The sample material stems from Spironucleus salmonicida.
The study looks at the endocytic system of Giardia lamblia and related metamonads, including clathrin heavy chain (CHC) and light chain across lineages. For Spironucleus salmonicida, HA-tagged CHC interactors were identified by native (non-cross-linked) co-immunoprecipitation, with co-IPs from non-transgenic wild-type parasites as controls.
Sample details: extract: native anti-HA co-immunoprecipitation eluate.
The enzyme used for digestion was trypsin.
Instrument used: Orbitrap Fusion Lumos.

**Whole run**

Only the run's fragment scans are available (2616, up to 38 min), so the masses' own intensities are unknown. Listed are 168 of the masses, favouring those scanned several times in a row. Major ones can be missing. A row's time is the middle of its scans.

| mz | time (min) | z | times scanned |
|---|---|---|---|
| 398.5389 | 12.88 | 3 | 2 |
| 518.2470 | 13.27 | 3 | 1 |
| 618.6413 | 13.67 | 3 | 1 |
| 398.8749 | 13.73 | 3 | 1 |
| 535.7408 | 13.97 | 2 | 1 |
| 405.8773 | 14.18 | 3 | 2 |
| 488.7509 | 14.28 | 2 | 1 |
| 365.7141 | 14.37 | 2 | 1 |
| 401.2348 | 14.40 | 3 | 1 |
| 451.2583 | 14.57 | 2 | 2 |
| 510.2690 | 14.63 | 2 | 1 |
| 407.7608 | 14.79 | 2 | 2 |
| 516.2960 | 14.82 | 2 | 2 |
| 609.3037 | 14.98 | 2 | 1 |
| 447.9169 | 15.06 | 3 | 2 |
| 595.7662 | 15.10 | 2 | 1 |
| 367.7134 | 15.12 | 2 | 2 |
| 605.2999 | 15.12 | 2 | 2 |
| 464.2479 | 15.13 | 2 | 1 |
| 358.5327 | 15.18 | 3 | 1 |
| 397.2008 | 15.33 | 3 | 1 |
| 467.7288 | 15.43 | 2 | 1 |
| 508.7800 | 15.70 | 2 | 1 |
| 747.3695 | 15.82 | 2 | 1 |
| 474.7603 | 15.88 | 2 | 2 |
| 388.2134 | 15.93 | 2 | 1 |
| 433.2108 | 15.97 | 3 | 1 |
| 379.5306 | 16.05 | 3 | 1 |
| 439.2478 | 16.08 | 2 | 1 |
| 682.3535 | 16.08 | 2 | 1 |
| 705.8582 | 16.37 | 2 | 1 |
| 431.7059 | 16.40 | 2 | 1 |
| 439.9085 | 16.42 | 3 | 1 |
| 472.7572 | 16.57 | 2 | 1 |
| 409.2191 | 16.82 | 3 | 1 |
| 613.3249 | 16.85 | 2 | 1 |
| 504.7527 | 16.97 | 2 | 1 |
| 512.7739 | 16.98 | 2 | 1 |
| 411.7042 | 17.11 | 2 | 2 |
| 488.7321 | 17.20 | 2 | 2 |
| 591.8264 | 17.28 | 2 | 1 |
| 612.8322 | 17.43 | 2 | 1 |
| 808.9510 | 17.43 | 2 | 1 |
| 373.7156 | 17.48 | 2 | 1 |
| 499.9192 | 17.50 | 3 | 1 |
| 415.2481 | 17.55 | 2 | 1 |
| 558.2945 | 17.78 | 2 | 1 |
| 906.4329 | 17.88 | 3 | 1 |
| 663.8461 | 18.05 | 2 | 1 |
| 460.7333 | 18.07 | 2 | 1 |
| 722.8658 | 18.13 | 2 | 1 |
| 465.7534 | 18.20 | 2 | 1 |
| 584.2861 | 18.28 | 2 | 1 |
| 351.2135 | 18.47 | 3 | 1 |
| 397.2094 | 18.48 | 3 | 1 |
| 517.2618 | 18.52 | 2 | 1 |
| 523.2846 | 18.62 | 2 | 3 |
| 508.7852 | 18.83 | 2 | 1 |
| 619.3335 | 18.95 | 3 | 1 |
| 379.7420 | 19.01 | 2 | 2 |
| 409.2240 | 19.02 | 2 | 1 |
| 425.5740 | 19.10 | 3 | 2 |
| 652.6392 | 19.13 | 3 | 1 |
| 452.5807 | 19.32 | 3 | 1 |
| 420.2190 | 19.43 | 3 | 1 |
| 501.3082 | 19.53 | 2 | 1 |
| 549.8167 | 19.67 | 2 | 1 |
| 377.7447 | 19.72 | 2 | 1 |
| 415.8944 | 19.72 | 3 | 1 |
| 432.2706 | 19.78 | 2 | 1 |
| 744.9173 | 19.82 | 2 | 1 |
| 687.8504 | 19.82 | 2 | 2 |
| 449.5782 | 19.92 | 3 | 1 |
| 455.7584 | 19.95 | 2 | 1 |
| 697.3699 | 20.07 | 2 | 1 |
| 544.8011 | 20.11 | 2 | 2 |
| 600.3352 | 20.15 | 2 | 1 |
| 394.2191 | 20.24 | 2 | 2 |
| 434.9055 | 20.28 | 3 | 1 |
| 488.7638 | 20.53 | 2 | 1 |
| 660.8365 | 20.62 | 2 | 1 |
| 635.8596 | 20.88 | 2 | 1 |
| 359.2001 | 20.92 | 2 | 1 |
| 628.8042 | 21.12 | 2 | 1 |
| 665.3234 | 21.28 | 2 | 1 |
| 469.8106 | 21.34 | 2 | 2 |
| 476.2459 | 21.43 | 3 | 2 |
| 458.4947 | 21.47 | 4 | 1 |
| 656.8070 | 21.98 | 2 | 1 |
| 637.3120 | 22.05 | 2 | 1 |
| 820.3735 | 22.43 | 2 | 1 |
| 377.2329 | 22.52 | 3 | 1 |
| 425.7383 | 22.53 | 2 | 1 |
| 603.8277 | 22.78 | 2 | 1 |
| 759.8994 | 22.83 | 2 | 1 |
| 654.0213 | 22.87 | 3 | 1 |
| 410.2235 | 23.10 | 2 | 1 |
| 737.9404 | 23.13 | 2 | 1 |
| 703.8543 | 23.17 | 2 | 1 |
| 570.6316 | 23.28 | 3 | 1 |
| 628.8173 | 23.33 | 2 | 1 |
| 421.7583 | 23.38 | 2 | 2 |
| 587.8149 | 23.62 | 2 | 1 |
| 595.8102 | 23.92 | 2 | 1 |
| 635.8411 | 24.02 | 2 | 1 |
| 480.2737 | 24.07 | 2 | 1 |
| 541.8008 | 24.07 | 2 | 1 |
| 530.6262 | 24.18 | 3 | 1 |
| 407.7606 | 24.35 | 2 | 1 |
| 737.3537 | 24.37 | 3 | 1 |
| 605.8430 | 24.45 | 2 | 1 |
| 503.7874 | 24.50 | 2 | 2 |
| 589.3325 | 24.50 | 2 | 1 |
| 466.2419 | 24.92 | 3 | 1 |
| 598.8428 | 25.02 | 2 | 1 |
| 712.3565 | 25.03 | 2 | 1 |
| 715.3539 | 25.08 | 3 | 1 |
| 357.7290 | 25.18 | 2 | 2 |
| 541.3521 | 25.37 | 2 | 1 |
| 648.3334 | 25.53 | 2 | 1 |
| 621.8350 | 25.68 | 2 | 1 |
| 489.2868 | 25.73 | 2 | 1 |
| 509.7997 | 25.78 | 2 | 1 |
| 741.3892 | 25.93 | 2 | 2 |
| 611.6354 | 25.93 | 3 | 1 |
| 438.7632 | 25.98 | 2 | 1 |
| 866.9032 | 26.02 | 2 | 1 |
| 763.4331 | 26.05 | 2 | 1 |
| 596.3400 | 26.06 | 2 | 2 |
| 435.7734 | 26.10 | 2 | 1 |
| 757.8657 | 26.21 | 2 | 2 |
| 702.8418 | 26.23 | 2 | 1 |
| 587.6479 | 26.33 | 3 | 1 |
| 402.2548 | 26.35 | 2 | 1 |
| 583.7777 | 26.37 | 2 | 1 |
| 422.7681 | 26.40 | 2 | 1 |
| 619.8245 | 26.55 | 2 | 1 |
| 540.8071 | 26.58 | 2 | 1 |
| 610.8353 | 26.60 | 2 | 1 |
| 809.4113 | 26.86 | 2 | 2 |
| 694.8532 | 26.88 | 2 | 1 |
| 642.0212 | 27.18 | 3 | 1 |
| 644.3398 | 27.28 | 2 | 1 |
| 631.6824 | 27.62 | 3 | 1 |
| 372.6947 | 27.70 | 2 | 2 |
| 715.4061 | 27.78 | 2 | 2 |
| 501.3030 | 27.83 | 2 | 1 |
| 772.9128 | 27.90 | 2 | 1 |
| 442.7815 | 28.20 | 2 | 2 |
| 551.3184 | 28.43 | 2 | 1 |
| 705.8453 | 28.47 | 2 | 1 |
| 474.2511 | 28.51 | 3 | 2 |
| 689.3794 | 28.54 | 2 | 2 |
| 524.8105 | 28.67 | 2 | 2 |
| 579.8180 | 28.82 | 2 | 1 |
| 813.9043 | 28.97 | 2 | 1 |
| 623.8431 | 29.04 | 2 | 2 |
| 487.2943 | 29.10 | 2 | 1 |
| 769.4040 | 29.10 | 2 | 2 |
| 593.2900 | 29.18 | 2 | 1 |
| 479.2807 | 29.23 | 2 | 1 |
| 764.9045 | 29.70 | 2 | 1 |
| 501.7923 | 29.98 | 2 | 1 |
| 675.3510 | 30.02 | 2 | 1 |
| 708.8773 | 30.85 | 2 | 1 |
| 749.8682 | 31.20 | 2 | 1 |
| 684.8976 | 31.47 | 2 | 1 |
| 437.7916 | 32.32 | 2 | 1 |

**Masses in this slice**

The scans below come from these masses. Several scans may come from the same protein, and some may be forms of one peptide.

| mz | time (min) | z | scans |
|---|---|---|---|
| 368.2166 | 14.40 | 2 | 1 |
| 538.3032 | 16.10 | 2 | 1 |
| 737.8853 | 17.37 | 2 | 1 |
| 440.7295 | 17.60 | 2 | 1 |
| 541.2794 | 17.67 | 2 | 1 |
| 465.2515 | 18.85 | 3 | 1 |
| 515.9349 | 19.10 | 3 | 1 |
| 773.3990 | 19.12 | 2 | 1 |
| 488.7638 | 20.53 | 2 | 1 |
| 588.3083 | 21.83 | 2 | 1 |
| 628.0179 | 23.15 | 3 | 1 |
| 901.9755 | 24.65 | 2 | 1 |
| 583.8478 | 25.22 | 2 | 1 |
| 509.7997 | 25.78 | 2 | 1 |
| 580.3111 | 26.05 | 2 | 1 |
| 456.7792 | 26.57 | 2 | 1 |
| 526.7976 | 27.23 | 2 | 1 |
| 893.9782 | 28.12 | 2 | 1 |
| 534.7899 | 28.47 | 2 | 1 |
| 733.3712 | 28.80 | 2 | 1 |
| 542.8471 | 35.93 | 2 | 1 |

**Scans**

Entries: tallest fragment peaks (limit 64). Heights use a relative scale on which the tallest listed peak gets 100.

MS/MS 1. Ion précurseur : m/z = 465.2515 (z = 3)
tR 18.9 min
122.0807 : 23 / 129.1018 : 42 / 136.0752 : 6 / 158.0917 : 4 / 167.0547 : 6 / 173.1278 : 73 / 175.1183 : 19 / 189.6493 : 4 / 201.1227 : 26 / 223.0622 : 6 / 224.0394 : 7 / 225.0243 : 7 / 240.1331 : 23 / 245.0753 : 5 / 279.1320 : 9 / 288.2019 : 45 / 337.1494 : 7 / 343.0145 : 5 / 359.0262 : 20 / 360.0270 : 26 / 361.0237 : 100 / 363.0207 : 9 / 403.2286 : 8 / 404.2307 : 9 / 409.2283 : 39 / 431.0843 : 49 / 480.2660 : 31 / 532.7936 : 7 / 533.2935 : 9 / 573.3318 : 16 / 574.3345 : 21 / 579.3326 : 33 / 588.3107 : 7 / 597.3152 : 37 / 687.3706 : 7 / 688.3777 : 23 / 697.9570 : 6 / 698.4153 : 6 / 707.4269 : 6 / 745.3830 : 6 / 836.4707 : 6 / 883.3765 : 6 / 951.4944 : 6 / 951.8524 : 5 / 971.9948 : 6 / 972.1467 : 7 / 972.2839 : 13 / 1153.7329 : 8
Peaks accounted for: 158.0917 is y1-NH3 | 173.1278 is a2 | 175.1183 is y1 | 201.1227 is b2 | 409.2283 is y3 | 480.2660 is y4 | 532.7936 is y9²⁺ | 579.3326 is y5 | 588.3107 is y10-H2O²⁺ | 597.3152 is y10²⁺ | 707.4269 is y6 | 836.4707 is y7 | 951.4944 is y8
Best hit: SLELDEKVAPHR - 99%
From: KOW domain-containing protein (SS50377_18443, V6LEL1)

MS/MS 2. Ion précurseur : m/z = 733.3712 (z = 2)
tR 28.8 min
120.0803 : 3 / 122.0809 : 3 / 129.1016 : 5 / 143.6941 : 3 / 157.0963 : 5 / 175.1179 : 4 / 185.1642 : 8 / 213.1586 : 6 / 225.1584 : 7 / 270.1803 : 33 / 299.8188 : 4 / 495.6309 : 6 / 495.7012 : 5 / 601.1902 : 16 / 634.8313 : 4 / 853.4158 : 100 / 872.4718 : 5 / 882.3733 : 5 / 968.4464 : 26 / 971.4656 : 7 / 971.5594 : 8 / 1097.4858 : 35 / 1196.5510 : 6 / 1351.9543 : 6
Peaks accounted for: 120.0803 is imm F | 129.1016 is a2 | 157.0963 is b2 | 175.1179 is y1 | 185.1642 is internal VL-CO | 213.1586 is internal VL | 270.1803 is b3 | 853.4158 is y7 | 968.4464 is y8 | 1097.4858 is y9 | 1196.5510 is y10
Best hit: GVLVEDPGYFVDR - 99%
From: KOW domain-containing protein (SS50377_18443, V6LEL1)

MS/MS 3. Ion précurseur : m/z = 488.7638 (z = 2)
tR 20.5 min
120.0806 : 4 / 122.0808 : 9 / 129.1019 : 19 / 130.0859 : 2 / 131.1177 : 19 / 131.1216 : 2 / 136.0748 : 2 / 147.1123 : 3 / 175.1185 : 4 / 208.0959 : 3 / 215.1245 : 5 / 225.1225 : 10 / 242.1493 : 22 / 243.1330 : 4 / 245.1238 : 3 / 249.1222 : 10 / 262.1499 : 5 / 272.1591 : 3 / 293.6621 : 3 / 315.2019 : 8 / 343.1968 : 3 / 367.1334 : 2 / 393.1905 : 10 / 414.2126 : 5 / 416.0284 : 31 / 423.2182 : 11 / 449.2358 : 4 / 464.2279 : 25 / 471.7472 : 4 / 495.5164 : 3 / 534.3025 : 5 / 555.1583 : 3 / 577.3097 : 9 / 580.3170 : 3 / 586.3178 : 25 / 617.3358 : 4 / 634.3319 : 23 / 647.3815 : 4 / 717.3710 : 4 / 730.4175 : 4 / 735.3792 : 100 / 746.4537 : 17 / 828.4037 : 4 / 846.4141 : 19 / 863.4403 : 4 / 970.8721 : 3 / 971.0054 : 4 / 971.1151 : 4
Peaks accounted for: 175.1185 is y1 | 225.1225 is b2-NH3 | 242.1493 is b2 | 245.1238 is y2-NH3 | 262.1499 is y2 | 272.1591 is internal TGL | 315.2019 is a3 | 343.1968 is b3 | 393.1905 is y3 | 423.2182 is y8-H2O²⁺ | 464.2279 is y4 | 577.3097 is y5 | 634.3319 is y6 | 717.3710 is y7-H2O | 735.3792 is y7 | 846.4141 is y8-NH3 | 863.4403 is y8
Best hit: LQTGLAMSR - 99%
From: Protein phosphatase 2C (SS50377_14936, V6LNR1)

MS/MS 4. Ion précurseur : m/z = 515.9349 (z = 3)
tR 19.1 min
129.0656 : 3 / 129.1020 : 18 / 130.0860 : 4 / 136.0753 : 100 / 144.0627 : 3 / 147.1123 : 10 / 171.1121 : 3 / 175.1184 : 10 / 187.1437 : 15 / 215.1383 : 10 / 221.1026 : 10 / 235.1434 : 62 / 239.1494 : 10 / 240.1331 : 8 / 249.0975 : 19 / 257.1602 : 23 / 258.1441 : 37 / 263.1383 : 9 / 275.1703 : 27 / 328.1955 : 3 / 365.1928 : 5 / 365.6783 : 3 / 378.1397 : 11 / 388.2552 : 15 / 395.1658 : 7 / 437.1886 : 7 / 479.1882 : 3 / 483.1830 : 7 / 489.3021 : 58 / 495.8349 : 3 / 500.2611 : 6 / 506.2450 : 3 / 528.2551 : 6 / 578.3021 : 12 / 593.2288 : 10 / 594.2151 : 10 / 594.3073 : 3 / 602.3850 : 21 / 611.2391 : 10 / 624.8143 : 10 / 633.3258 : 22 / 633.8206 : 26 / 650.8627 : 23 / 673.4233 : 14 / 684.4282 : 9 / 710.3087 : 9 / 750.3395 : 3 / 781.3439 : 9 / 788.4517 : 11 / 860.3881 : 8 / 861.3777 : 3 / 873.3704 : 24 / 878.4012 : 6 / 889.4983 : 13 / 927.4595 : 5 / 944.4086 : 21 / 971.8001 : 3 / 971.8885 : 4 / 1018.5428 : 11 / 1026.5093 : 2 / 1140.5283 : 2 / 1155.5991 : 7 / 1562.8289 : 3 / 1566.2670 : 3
Peaks accounted for: 129.1020 is y1-H2O | 130.0860 is y1-NH3 | 136.0753 is imm Y | 147.1123 is y1 | 187.1437 is internal LT-CO | 215.1383 is internal LT | 235.1434 is a2 | 257.1602 is y2-H2O | 258.1441 is y2-NH3 | 263.1383 is b2 | 275.1703 is y2 | 365.1928 is internal VQH | 388.2552 is y3 | 395.1658 is internal QHE | 437.1886 is b7²⁺ | 483.1830 is internal HETD | 489.3021 is y4 | 500.2611 is a4 | 528.2551 is b4 | 578.3021 is y10²⁺ | 602.3850 is y5 | 633.3258 is y11-H2O²⁺ | 633.8206 is y11-NH3²⁺ | 673.4233 is y6 | 788.4517 is y7 | 873.3704 is b7 | 889.4983 is y8 | 944.4086 is b8 | 1018.5428 is y9 | 1140.5283 is b10-H2O | 1155.5991 is y10
Best hit: YVQHETDALTIQK - 99%
From: Cleavage and polyadenylation specificity factor, 73 kDa subunit (SS50377_14266, V6LM22)

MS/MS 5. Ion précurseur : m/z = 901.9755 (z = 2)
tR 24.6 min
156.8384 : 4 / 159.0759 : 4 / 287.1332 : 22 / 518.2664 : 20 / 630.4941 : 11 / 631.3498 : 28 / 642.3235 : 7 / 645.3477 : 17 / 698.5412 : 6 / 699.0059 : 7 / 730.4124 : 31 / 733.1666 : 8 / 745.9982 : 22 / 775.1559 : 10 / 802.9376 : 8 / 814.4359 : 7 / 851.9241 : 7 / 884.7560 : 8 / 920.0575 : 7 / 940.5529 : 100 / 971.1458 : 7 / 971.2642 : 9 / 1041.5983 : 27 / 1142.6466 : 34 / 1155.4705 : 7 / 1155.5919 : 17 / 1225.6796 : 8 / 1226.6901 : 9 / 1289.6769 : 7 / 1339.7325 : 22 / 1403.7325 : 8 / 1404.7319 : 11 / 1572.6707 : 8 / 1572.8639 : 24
Peaks accounted for: 159.0759 is b2 | 287.1332 is b3 | 518.2664 is y4 | 631.3498 is y5 | 645.3477 is y11²⁺ | 730.4124 is y6 | 940.5529 is y8 | 1041.5983 is y9 | 1142.6466 is y10 | 1225.6796 is y11-CH4SO | 1226.6901 is y11-CH4SO+i | 1289.6769 is y11 | 1339.7325 is y12-CH4SO | 1403.7325 is y12 | 1404.7319 is y12+i
Best hit: SAQLNM[Oxidation]TTPIVLNTQR - 99%
From: Uncharacterized protein (SS50377_14860, V6LWV4)

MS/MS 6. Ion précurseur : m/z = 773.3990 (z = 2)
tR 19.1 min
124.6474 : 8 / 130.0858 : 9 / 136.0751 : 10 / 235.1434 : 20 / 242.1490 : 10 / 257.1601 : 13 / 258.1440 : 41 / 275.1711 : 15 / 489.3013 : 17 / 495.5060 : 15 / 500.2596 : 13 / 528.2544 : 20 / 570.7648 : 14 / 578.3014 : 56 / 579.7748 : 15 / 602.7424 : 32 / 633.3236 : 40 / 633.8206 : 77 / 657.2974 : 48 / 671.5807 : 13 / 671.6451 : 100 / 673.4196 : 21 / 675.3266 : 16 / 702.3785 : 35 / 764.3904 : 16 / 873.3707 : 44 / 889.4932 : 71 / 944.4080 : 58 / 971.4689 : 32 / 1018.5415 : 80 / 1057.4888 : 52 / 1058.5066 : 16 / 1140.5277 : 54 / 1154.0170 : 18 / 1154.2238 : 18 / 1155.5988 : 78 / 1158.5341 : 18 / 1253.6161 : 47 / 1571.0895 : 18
Same neutral mass as scan 4, in a different charge state and at about the same time. The peaks in common include that scan's b8, y2, y4, y6, y8, y9, y10 and y10²⁺.
Peaks accounted for: 130.0858 is y1-NH3 | 136.0751 is imm Y | 235.1434 is a2 | 242.1490 is internal IQ | 257.1601 is y2-H2O | 258.1440 is y2-NH3 | 275.1711 is y2 | 489.3013 is y4 | 500.2596 is a4 | 528.2544 is b4 | 570.7648 is b10-H2O²⁺ | 578.3014 is y10²⁺ | 579.7748 is b10²⁺ | 633.3236 is y11-H2O²⁺ | 633.8206 is y11-NH3²⁺ | 657.2974 is b5 | 673.4196 is y6 | 764.3904 is precursor-H2O²⁺ | 873.3707 is b7 | 889.4932 is y8 | 944.4080 is b8 | 1018.5415 is y9 | 1057.4888 is b9 | 1140.5277 is b10-H2O | 1155.5988 is y10 | 1158.5341 is b10 | 1253.6161 is b11-H2O
Best hit: YVQHETDALTIQK - 99%
From: Cleavage and polyadenylation specificity factor, 73 kDa subunit (SS50377_14266, V6LM22)

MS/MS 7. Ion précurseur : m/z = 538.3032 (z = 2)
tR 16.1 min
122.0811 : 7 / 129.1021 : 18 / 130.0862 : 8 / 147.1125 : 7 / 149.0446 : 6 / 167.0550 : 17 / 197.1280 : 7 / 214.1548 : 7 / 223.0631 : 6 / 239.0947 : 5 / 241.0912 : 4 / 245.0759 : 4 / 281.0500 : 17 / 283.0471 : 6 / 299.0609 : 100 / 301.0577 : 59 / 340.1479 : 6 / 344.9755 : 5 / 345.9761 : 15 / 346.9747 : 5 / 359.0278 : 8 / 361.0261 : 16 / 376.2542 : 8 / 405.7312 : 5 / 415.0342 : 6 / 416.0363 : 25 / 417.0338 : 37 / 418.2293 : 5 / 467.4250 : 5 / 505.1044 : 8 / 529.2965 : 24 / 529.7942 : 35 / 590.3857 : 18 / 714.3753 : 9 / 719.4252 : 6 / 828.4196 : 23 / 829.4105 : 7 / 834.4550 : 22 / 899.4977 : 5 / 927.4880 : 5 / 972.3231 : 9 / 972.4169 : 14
Peaks accounted for: 129.1021 is y1-H2O | 130.0862 is y1-NH3 | 147.1125 is y1 | 214.1548 is a2 | 340.1479 is b3-NH3 | 376.2542 is y3 | 529.2965 is precursor-H2O²⁺ | 529.7942 is precursor-NH3²⁺ | 590.3857 is y5 | 719.4252 is y6 | 834.4550 is y7
Best hit: QLDETLTKK - 95%
From: Uncharacterized protein (SS50377_14860, V6LWV4)

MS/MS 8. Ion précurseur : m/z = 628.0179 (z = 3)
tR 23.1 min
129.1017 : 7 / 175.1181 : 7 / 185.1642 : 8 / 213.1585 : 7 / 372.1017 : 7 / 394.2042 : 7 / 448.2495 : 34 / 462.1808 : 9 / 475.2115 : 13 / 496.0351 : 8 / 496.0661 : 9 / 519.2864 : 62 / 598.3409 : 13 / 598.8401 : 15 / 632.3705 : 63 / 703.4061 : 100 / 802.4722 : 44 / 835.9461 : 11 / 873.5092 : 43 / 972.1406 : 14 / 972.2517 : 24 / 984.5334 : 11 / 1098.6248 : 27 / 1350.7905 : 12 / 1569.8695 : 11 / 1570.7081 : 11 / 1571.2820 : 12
Peaks accounted for: 175.1181 is y1 | 185.1642 is a2 | 213.1585 is b2 | 394.2042 is internal PPQA | 448.2495 is y4 | 519.2864 is y5 | 598.3409 is y12²⁺ | 598.8401 is y12²⁺+i | 632.3705 is y6 | 703.4061 is y7 | 802.4722 is y8 | 873.5092 is y9 | 984.5334 is y10-NH3 | 1098.6248 is y11
Best hit: IVKDGSSPPQAVALASSVR - 99%
From: KOW domain-containing protein (SS50377_18443, V6LEL1)

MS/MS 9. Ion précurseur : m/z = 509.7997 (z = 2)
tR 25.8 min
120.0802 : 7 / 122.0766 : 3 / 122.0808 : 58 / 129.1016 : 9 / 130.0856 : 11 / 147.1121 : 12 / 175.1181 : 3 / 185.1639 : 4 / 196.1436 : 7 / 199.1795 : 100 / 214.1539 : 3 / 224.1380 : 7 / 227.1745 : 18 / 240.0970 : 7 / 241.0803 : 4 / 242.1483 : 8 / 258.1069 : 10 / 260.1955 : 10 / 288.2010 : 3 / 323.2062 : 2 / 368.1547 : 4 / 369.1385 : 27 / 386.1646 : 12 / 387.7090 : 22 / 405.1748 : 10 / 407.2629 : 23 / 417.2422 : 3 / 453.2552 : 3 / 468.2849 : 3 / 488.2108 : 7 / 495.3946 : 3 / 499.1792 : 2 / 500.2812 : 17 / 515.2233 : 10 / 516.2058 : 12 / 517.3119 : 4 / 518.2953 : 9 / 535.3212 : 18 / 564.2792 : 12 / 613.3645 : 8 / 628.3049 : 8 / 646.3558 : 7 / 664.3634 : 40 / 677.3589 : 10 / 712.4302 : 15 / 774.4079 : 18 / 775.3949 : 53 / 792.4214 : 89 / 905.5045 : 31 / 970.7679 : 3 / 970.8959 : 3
Peaks accounted for: 120.0802 is imm F | 129.1016 is y1-H2O | 130.0856 is y1-NH3 | 147.1121 is y1 | 199.1795 is a2 | 214.1539 is internal LQ-CO | 227.1745 is b2 | 240.0970 is internal QE-H2O | 242.1483 is internal LQ | 258.1069 is internal QE | 260.1955 is y2 | 368.1547 is internal QEQ-H2O | 386.1646 is internal QEQ | 387.7090 is y6-H2O²⁺ | 405.1748 is internal EQF | 407.2629 is y3 | 453.2552 is y7²⁺ | 517.3119 is y4-H2O | 518.2953 is y4-NH3 | 535.3212 is y4 | 646.3558 is y5-H2O | 664.3634 is y5 | 774.4079 is y6-H2O | 775.3949 is y6-NH3 | 792.4214 is y6 | 905.5045 is y7
Best hit: LLQEQFLK - 99%
From: Uncharacterized protein (SS50377_14860, V6LWV4)

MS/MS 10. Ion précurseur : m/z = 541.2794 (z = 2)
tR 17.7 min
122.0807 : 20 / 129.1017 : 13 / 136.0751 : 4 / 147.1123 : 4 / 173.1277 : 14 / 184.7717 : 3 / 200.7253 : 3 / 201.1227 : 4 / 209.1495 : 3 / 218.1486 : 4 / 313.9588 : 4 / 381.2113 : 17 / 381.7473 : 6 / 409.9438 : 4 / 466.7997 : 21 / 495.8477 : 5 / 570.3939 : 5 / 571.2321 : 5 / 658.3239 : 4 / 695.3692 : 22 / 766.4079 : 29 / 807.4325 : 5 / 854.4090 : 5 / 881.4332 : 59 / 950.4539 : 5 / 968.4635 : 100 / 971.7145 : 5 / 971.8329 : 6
Peaks accounted for: 129.1017 is y1-H2O | 136.0751 is imm Y | 147.1123 is y1 | 173.1277 is a2 | 201.1227 is b2 | 218.1486 is y2 | 381.2113 is y3 | 571.2321 is b6-NH3 | 695.3692 is y6 | 766.4079 is y7 | 881.4332 is y8 | 950.4539 is y9-H2O | 968.4635 is y9
Best hit: ISDASNIYAK - 99%
From: Uncharacterized protein (SS50377_14860, V6LWV4)

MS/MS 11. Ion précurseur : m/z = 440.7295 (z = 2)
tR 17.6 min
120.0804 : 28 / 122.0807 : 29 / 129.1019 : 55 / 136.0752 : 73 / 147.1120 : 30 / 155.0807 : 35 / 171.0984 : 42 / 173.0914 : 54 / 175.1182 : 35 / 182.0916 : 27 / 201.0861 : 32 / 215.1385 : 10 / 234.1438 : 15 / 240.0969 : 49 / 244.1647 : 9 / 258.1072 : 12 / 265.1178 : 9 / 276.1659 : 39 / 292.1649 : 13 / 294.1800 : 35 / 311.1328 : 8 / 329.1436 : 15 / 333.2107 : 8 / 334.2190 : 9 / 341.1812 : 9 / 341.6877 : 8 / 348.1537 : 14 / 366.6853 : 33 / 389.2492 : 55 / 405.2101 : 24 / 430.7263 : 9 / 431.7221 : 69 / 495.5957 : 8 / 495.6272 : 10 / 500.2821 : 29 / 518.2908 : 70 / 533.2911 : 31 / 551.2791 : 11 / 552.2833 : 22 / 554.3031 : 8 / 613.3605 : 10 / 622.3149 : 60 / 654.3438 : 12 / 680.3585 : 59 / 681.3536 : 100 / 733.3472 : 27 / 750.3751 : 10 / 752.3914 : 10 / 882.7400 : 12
Peaks accounted for: 136.0752 is imm Y | 175.1182 is y1 | 182.0916 is b2-H2O | 276.1659 is y2 | 341.1812 is y5²⁺ | 389.2492 is y3 | 431.7221 is precursor-H2O²⁺ | 500.2821 is y4-H2O | 518.2908 is y4 | 681.3536 is y5 | 752.3914 is y6
Best hit: QAYELTR - 98%
From: Uncharacterized protein (SS50377_14860, V6LWV4)

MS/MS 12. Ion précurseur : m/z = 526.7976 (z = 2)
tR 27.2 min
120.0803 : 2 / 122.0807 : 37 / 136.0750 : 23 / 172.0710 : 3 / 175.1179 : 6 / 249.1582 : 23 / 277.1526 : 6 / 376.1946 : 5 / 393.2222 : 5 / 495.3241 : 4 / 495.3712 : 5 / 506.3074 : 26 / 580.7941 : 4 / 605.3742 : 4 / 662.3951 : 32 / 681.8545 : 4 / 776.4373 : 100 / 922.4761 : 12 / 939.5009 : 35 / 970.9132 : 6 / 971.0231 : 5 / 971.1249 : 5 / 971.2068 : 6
Peaks accounted for: 120.0803 is imm F | 136.0750 is imm Y | 172.0710 is internal NG | 175.1179 is y1 | 249.1582 is a2 | 277.1526 is b2 | 376.1946 is y3-NH3 | 393.2222 is y3 | 506.3074 is y4 | 605.3742 is y5 | 662.3951 is y6 | 776.4373 is y7 | 922.4761 is y8-NH3 | 939.5009 is y8
Best hit: IYNGVLFAR - 99%
From: KOW domain-containing protein (SS50377_18443, V6LEL1)

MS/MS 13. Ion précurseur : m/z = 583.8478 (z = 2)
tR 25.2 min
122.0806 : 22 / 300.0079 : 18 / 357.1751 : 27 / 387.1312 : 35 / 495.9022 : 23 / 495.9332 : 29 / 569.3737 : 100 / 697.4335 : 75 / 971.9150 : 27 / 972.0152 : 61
Peaks accounted for: 357.1751 is b3 | 569.3737 is y5 | 697.4335 is y6
Best hit: LDQIQPIIAR - 90%
From: KOW domain-containing protein (SS50377_18443, V6LEL1)

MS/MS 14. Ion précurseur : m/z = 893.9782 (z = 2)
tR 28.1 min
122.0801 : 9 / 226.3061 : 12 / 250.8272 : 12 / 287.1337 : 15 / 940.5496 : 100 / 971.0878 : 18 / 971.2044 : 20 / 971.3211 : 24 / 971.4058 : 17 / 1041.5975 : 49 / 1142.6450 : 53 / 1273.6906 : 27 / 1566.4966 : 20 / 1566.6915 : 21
Relative to scan 5, the neutral mass is about 15.99 Da lighter. Recurring here: scan 5's b3, y8, y9 and y10. Moved by the same mass: that scan's y11 to 1273.6906.
Peaks accounted for: 287.1337 is b3 | 940.5496 is y8 | 1041.5975 is y9 | 1142.6450 is y10 | 1273.6906 is y11
Best hit: SAQLNMTTPIVLNTQR - 90%
From: Uncharacterized protein (SS50377_14860, V6LWV4)

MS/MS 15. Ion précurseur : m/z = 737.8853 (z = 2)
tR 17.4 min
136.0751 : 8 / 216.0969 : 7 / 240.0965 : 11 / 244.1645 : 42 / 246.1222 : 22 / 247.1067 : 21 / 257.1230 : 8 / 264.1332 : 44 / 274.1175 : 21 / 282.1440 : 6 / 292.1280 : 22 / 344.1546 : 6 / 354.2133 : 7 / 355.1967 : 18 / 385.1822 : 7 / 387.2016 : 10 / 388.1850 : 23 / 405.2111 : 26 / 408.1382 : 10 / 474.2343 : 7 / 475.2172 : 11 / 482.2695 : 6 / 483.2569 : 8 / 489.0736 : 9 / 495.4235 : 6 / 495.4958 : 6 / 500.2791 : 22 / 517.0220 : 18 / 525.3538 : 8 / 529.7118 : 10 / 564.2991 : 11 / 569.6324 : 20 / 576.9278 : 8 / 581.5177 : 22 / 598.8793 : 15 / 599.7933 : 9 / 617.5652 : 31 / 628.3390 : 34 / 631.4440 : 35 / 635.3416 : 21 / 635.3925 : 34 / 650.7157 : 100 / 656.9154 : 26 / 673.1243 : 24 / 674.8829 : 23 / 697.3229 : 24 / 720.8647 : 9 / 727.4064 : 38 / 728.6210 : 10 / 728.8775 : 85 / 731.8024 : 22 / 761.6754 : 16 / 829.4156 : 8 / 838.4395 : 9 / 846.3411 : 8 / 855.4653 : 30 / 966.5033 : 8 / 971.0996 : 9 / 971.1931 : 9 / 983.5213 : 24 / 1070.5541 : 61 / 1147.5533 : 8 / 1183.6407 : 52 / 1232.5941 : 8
Peaks accounted for: 136.0751 is imm Y | 216.0969 is internal SQ | 244.1645 is y2 | 257.1230 is internal QQ | 264.1332 is a2 | 274.1175 is b2-H2O | 292.1280 is b2 | 344.1546 is internal SQQ | 354.2133 is y3-H2O | 355.1967 is y3-NH3 | 385.1822 is internal QQQ | 387.2016 is b3-H2O | 388.1850 is b3-NH3 | 405.2111 is b3 | 474.2343 is b4-H2O | 475.2172 is b4-NH3 | 482.2695 is y4-H2O | 483.2569 is y4-NH3 | 500.2791 is y4 | 628.3390 is y5 | 727.4064 is y6 | 728.8775 is precursor-H2O²⁺ | 829.4156 is b7-H2O | 838.4395 is y7-NH3 | 855.4653 is y7 | 966.5033 is y8-NH3 | 983.5213 is y8 | 1070.5541 is y9 | 1183.6407 is y10
Best hit: QYLSQQVQQQPK - 99%
From: Protein phosphatase 2C (SS50377_14936, V6LNR1)

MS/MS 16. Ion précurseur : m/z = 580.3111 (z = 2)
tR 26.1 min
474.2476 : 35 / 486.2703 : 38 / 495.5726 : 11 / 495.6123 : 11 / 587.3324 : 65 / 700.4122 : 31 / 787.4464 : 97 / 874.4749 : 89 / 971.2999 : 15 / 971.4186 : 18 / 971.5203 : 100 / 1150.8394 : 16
Peaks accounted for: 474.2476 is y4 | 486.2703 is y9²⁺ | 587.3324 is y5 | 700.4122 is y6 | 787.4464 is y7 | 874.4749 is y8 | 971.5203 is y9
Best hit: STPSSILAMPR - 99%
From: Uncharacterized protein (SS50377_14860, V6LWV4)

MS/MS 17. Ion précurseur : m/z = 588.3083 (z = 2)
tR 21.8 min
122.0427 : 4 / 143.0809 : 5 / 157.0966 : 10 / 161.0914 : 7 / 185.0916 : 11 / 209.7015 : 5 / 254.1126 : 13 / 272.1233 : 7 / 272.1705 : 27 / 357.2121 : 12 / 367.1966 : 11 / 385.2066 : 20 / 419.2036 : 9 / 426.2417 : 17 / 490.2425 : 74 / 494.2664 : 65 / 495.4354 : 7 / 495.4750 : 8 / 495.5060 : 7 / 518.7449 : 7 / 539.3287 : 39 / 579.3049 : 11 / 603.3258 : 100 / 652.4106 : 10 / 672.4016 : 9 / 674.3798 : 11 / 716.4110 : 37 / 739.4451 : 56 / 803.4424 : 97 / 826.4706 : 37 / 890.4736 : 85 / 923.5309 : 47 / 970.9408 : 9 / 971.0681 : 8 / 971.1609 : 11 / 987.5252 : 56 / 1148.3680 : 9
Relative to scan 16, the neutral mass is about 15.99 Da heavier. Moved by the same mass: that scan's y4 to 490.2425, y5 to 603.3258, y6 to 716.4110, y7 to 803.4424, y8 to 890.4736.
Peaks accounted for: 157.0966 is internal PS-CO | 161.0914 is a2 | 185.0916 is internal PS | 254.1126 is internal PSS-H2O | 272.1233 is internal PSS | 272.1705 is y2 | 385.2066 is internal PSSI | 419.2036 is y3 | 426.2417 is y4-CH4SO | 490.2425 is y4 | 494.2664 is y9²⁺ | 539.3287 is y5-CH4SO | 579.3049 is precursor-H2O²⁺ | 603.3258 is y5 | 652.4106 is y6-CH4SO | 716.4110 is y6 | 739.4451 is y7-CH4SO | 803.4424 is y7 | 826.4706 is y8-CH4SO | 890.4736 is y8 | 923.5309 is y9-CH4SO | 987.5252 is y9
Best hit: STPSSILAM[Oxidation]PR - 99%
From: Uncharacterized protein (SS50377_14860, V6LWV4)

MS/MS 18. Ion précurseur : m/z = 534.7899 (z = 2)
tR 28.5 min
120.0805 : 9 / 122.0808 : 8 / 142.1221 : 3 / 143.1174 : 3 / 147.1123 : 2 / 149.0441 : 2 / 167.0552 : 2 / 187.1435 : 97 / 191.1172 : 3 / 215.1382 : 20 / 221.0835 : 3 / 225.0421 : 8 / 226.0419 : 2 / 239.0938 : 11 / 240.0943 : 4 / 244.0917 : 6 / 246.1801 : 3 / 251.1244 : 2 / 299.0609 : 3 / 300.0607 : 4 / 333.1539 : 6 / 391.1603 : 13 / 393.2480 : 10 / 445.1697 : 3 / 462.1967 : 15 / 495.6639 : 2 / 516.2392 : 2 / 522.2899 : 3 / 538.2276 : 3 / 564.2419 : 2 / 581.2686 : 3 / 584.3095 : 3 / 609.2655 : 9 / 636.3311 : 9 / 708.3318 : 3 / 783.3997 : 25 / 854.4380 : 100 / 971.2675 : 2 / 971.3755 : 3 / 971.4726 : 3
Peaks accounted for: 120.0805 is imm F | 147.1123 is y1 | 187.1435 is a2 | 215.1382 is b2 | 244.0917 is internal NE | 246.1801 is y2 | 333.1539 is internal AFN | 391.1603 is internal FNE | 393.2480 is y3 | 462.1967 is internal AFNE | 522.2899 is y4 | 538.2276 is internal FNEF | 636.3311 is y5 | 783.3997 is y6 | 854.4380 is y7
Best hit: TIAFNEFVK - 99%
From: Cleavage and polyadenylation specificity factor, 73 kDa subunit (SS50377_14266, V6LM22)

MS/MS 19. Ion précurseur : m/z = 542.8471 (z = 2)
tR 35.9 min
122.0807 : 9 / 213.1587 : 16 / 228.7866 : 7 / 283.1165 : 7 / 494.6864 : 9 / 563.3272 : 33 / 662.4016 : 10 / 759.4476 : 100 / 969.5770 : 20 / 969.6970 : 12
Peaks accounted for: 213.1587 is b2 | 563.3272 is y5 | 662.4016 is y6 | 759.4476 is y7
Best hit: VLLPVFAIGR - 90%
From: Cleavage and polyadenylation specificity factor, 73 kDa subunit (SS50377_14266, V6LM22)

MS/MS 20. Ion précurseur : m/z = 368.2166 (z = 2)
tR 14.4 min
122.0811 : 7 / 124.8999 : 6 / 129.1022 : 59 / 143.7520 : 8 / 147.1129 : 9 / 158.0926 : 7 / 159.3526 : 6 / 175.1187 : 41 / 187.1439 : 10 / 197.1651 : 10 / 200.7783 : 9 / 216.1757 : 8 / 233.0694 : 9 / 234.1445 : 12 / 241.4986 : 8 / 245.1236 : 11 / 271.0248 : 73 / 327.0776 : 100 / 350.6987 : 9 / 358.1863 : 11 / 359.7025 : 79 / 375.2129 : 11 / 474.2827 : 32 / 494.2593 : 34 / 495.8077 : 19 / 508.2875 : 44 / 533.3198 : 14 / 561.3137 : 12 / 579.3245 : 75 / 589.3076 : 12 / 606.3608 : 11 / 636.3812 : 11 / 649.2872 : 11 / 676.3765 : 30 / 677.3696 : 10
Peaks accounted for: none
Best hit: none found

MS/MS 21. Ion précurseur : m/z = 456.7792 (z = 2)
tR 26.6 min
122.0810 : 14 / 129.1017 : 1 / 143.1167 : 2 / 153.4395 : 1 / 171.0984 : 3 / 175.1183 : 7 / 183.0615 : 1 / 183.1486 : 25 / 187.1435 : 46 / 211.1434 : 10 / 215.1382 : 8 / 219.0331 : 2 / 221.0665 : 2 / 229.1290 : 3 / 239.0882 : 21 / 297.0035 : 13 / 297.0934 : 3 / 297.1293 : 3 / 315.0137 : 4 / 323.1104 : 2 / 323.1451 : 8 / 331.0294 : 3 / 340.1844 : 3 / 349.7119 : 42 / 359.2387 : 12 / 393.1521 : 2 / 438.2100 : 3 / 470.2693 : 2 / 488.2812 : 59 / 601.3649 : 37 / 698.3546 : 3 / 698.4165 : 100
Peaks accounted for: 175.1183 is y1 | 183.1486 is internal LP-CO | 187.1435 is a2 | 211.1434 is internal LP | 215.1382 is b2 | 229.1290 is y2-NH3 | 340.1844 is internal PIE | 349.7119 is y6²⁺ | 359.2387 is y3 | 470.2693 is y4-H2O | 488.2812 is y4 | 601.3649 is y5 | 698.4165 is y6
Best hit: TLPIELAR - 99%
From: 26S proteasome non-ATPase regulatory subunit 2 (SS50377_22796, A0A9P8LJM2)

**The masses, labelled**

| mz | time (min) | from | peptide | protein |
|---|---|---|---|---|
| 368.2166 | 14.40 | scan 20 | unknown | - |
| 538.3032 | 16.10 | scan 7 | QLDETLTKK | Uncharacterized protein (V6LWV4) |
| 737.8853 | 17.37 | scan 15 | QYLSQQVQQQPK | Protein phosphatase 2C (V6LNR1) |
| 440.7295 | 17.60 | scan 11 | QAYELTR | Uncharacterized protein (V6LWV4) |
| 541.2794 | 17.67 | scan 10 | ISDASNIYAK | Uncharacterized protein (V6LWV4) |
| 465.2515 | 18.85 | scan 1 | SLELDEKVAPHR | KOW domain-containing protein (V6LEL1) |
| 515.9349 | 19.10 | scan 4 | YVQHETDALTIQK | Cleavage and polyadenylation specificity factor, 73 kDa subunit (V6LM22) |
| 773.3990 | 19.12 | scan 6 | YVQHETDALTIQK | Cleavage and polyadenylation specificity factor, 73 kDa subunit (V6LM22) |
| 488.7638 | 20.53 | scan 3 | LQTGLAMSR | Protein phosphatase 2C (V6LNR1) |
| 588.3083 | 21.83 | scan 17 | STPSSILAM[Oxidation]PR | Uncharacterized protein (V6LWV4) |
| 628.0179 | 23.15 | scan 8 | IVKDGSSPPQAVALASSVR | KOW domain-containing protein (V6LEL1) |
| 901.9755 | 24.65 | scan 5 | SAQLNM[Oxidation]TTPIVLNTQR | Uncharacterized protein (V6LWV4) |
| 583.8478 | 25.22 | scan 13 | LDQIQPIIAR | KOW domain-containing protein (V6LEL1) |
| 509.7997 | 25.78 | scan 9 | LLQEQFLK | Uncharacterized protein (V6LWV4) |
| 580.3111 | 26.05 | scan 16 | STPSSILAMPR | Uncharacterized protein (V6LWV4) |
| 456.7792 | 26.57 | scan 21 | TLPIELAR | 26S proteasome non-ATPase regulatory subunit 2 (A0A9P8LJM2) |
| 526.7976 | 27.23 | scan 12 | IYNGVLFAR | KOW domain-containing protein (V6LEL1) |
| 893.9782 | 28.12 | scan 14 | SAQLNMTTPIVLNTQR | Uncharacterized protein (V6LWV4) |
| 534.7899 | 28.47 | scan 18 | TIAFNEFVK | Cleavage and polyadenylation specificity factor, 73 kDa subunit (V6LM22) |
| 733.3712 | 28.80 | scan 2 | GVLVEDPGYFVDR | KOW domain-containing protein (V6LEL1) |
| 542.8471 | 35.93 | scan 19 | VLLPVFAIGR | Cleavage and polyadenylation specificity factor, 73 kDa subunit (V6LM22) |

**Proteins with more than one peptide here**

- Scans 1, 2, 8, 12 and 13: 5 peptides of KOW domain-containing protein (SS50377_18443, V6LEL1). These scans cover residues 273-284, 499-507, 543-552, 556-574 and 618-630 of its 745 residues.
- Scans 3 and 15: 2 peptides of Protein phosphatase 2C (SS50377_14936, V6LNR1). These scans cover residues 204-212 and 543-554 of its 579 residues.
- Scans 4, 6, 18 and 19: 3 peptides of Cleavage and polyadenylation specificity factor, 73 kDa subunit (SS50377_14266, V6LM22). These scans cover residues 147-155, 248-257 and 296-308 of its 714 residues.
- Scans 5, 7, 9, 10, 11, 14, 16 and 17: 6 peptides of Uncharacterized protein (SS50377_14860, V6LWV4). These scans cover residues 28-51, 197-203, 263-271, 449-459 and 529-538 of its 617 residues.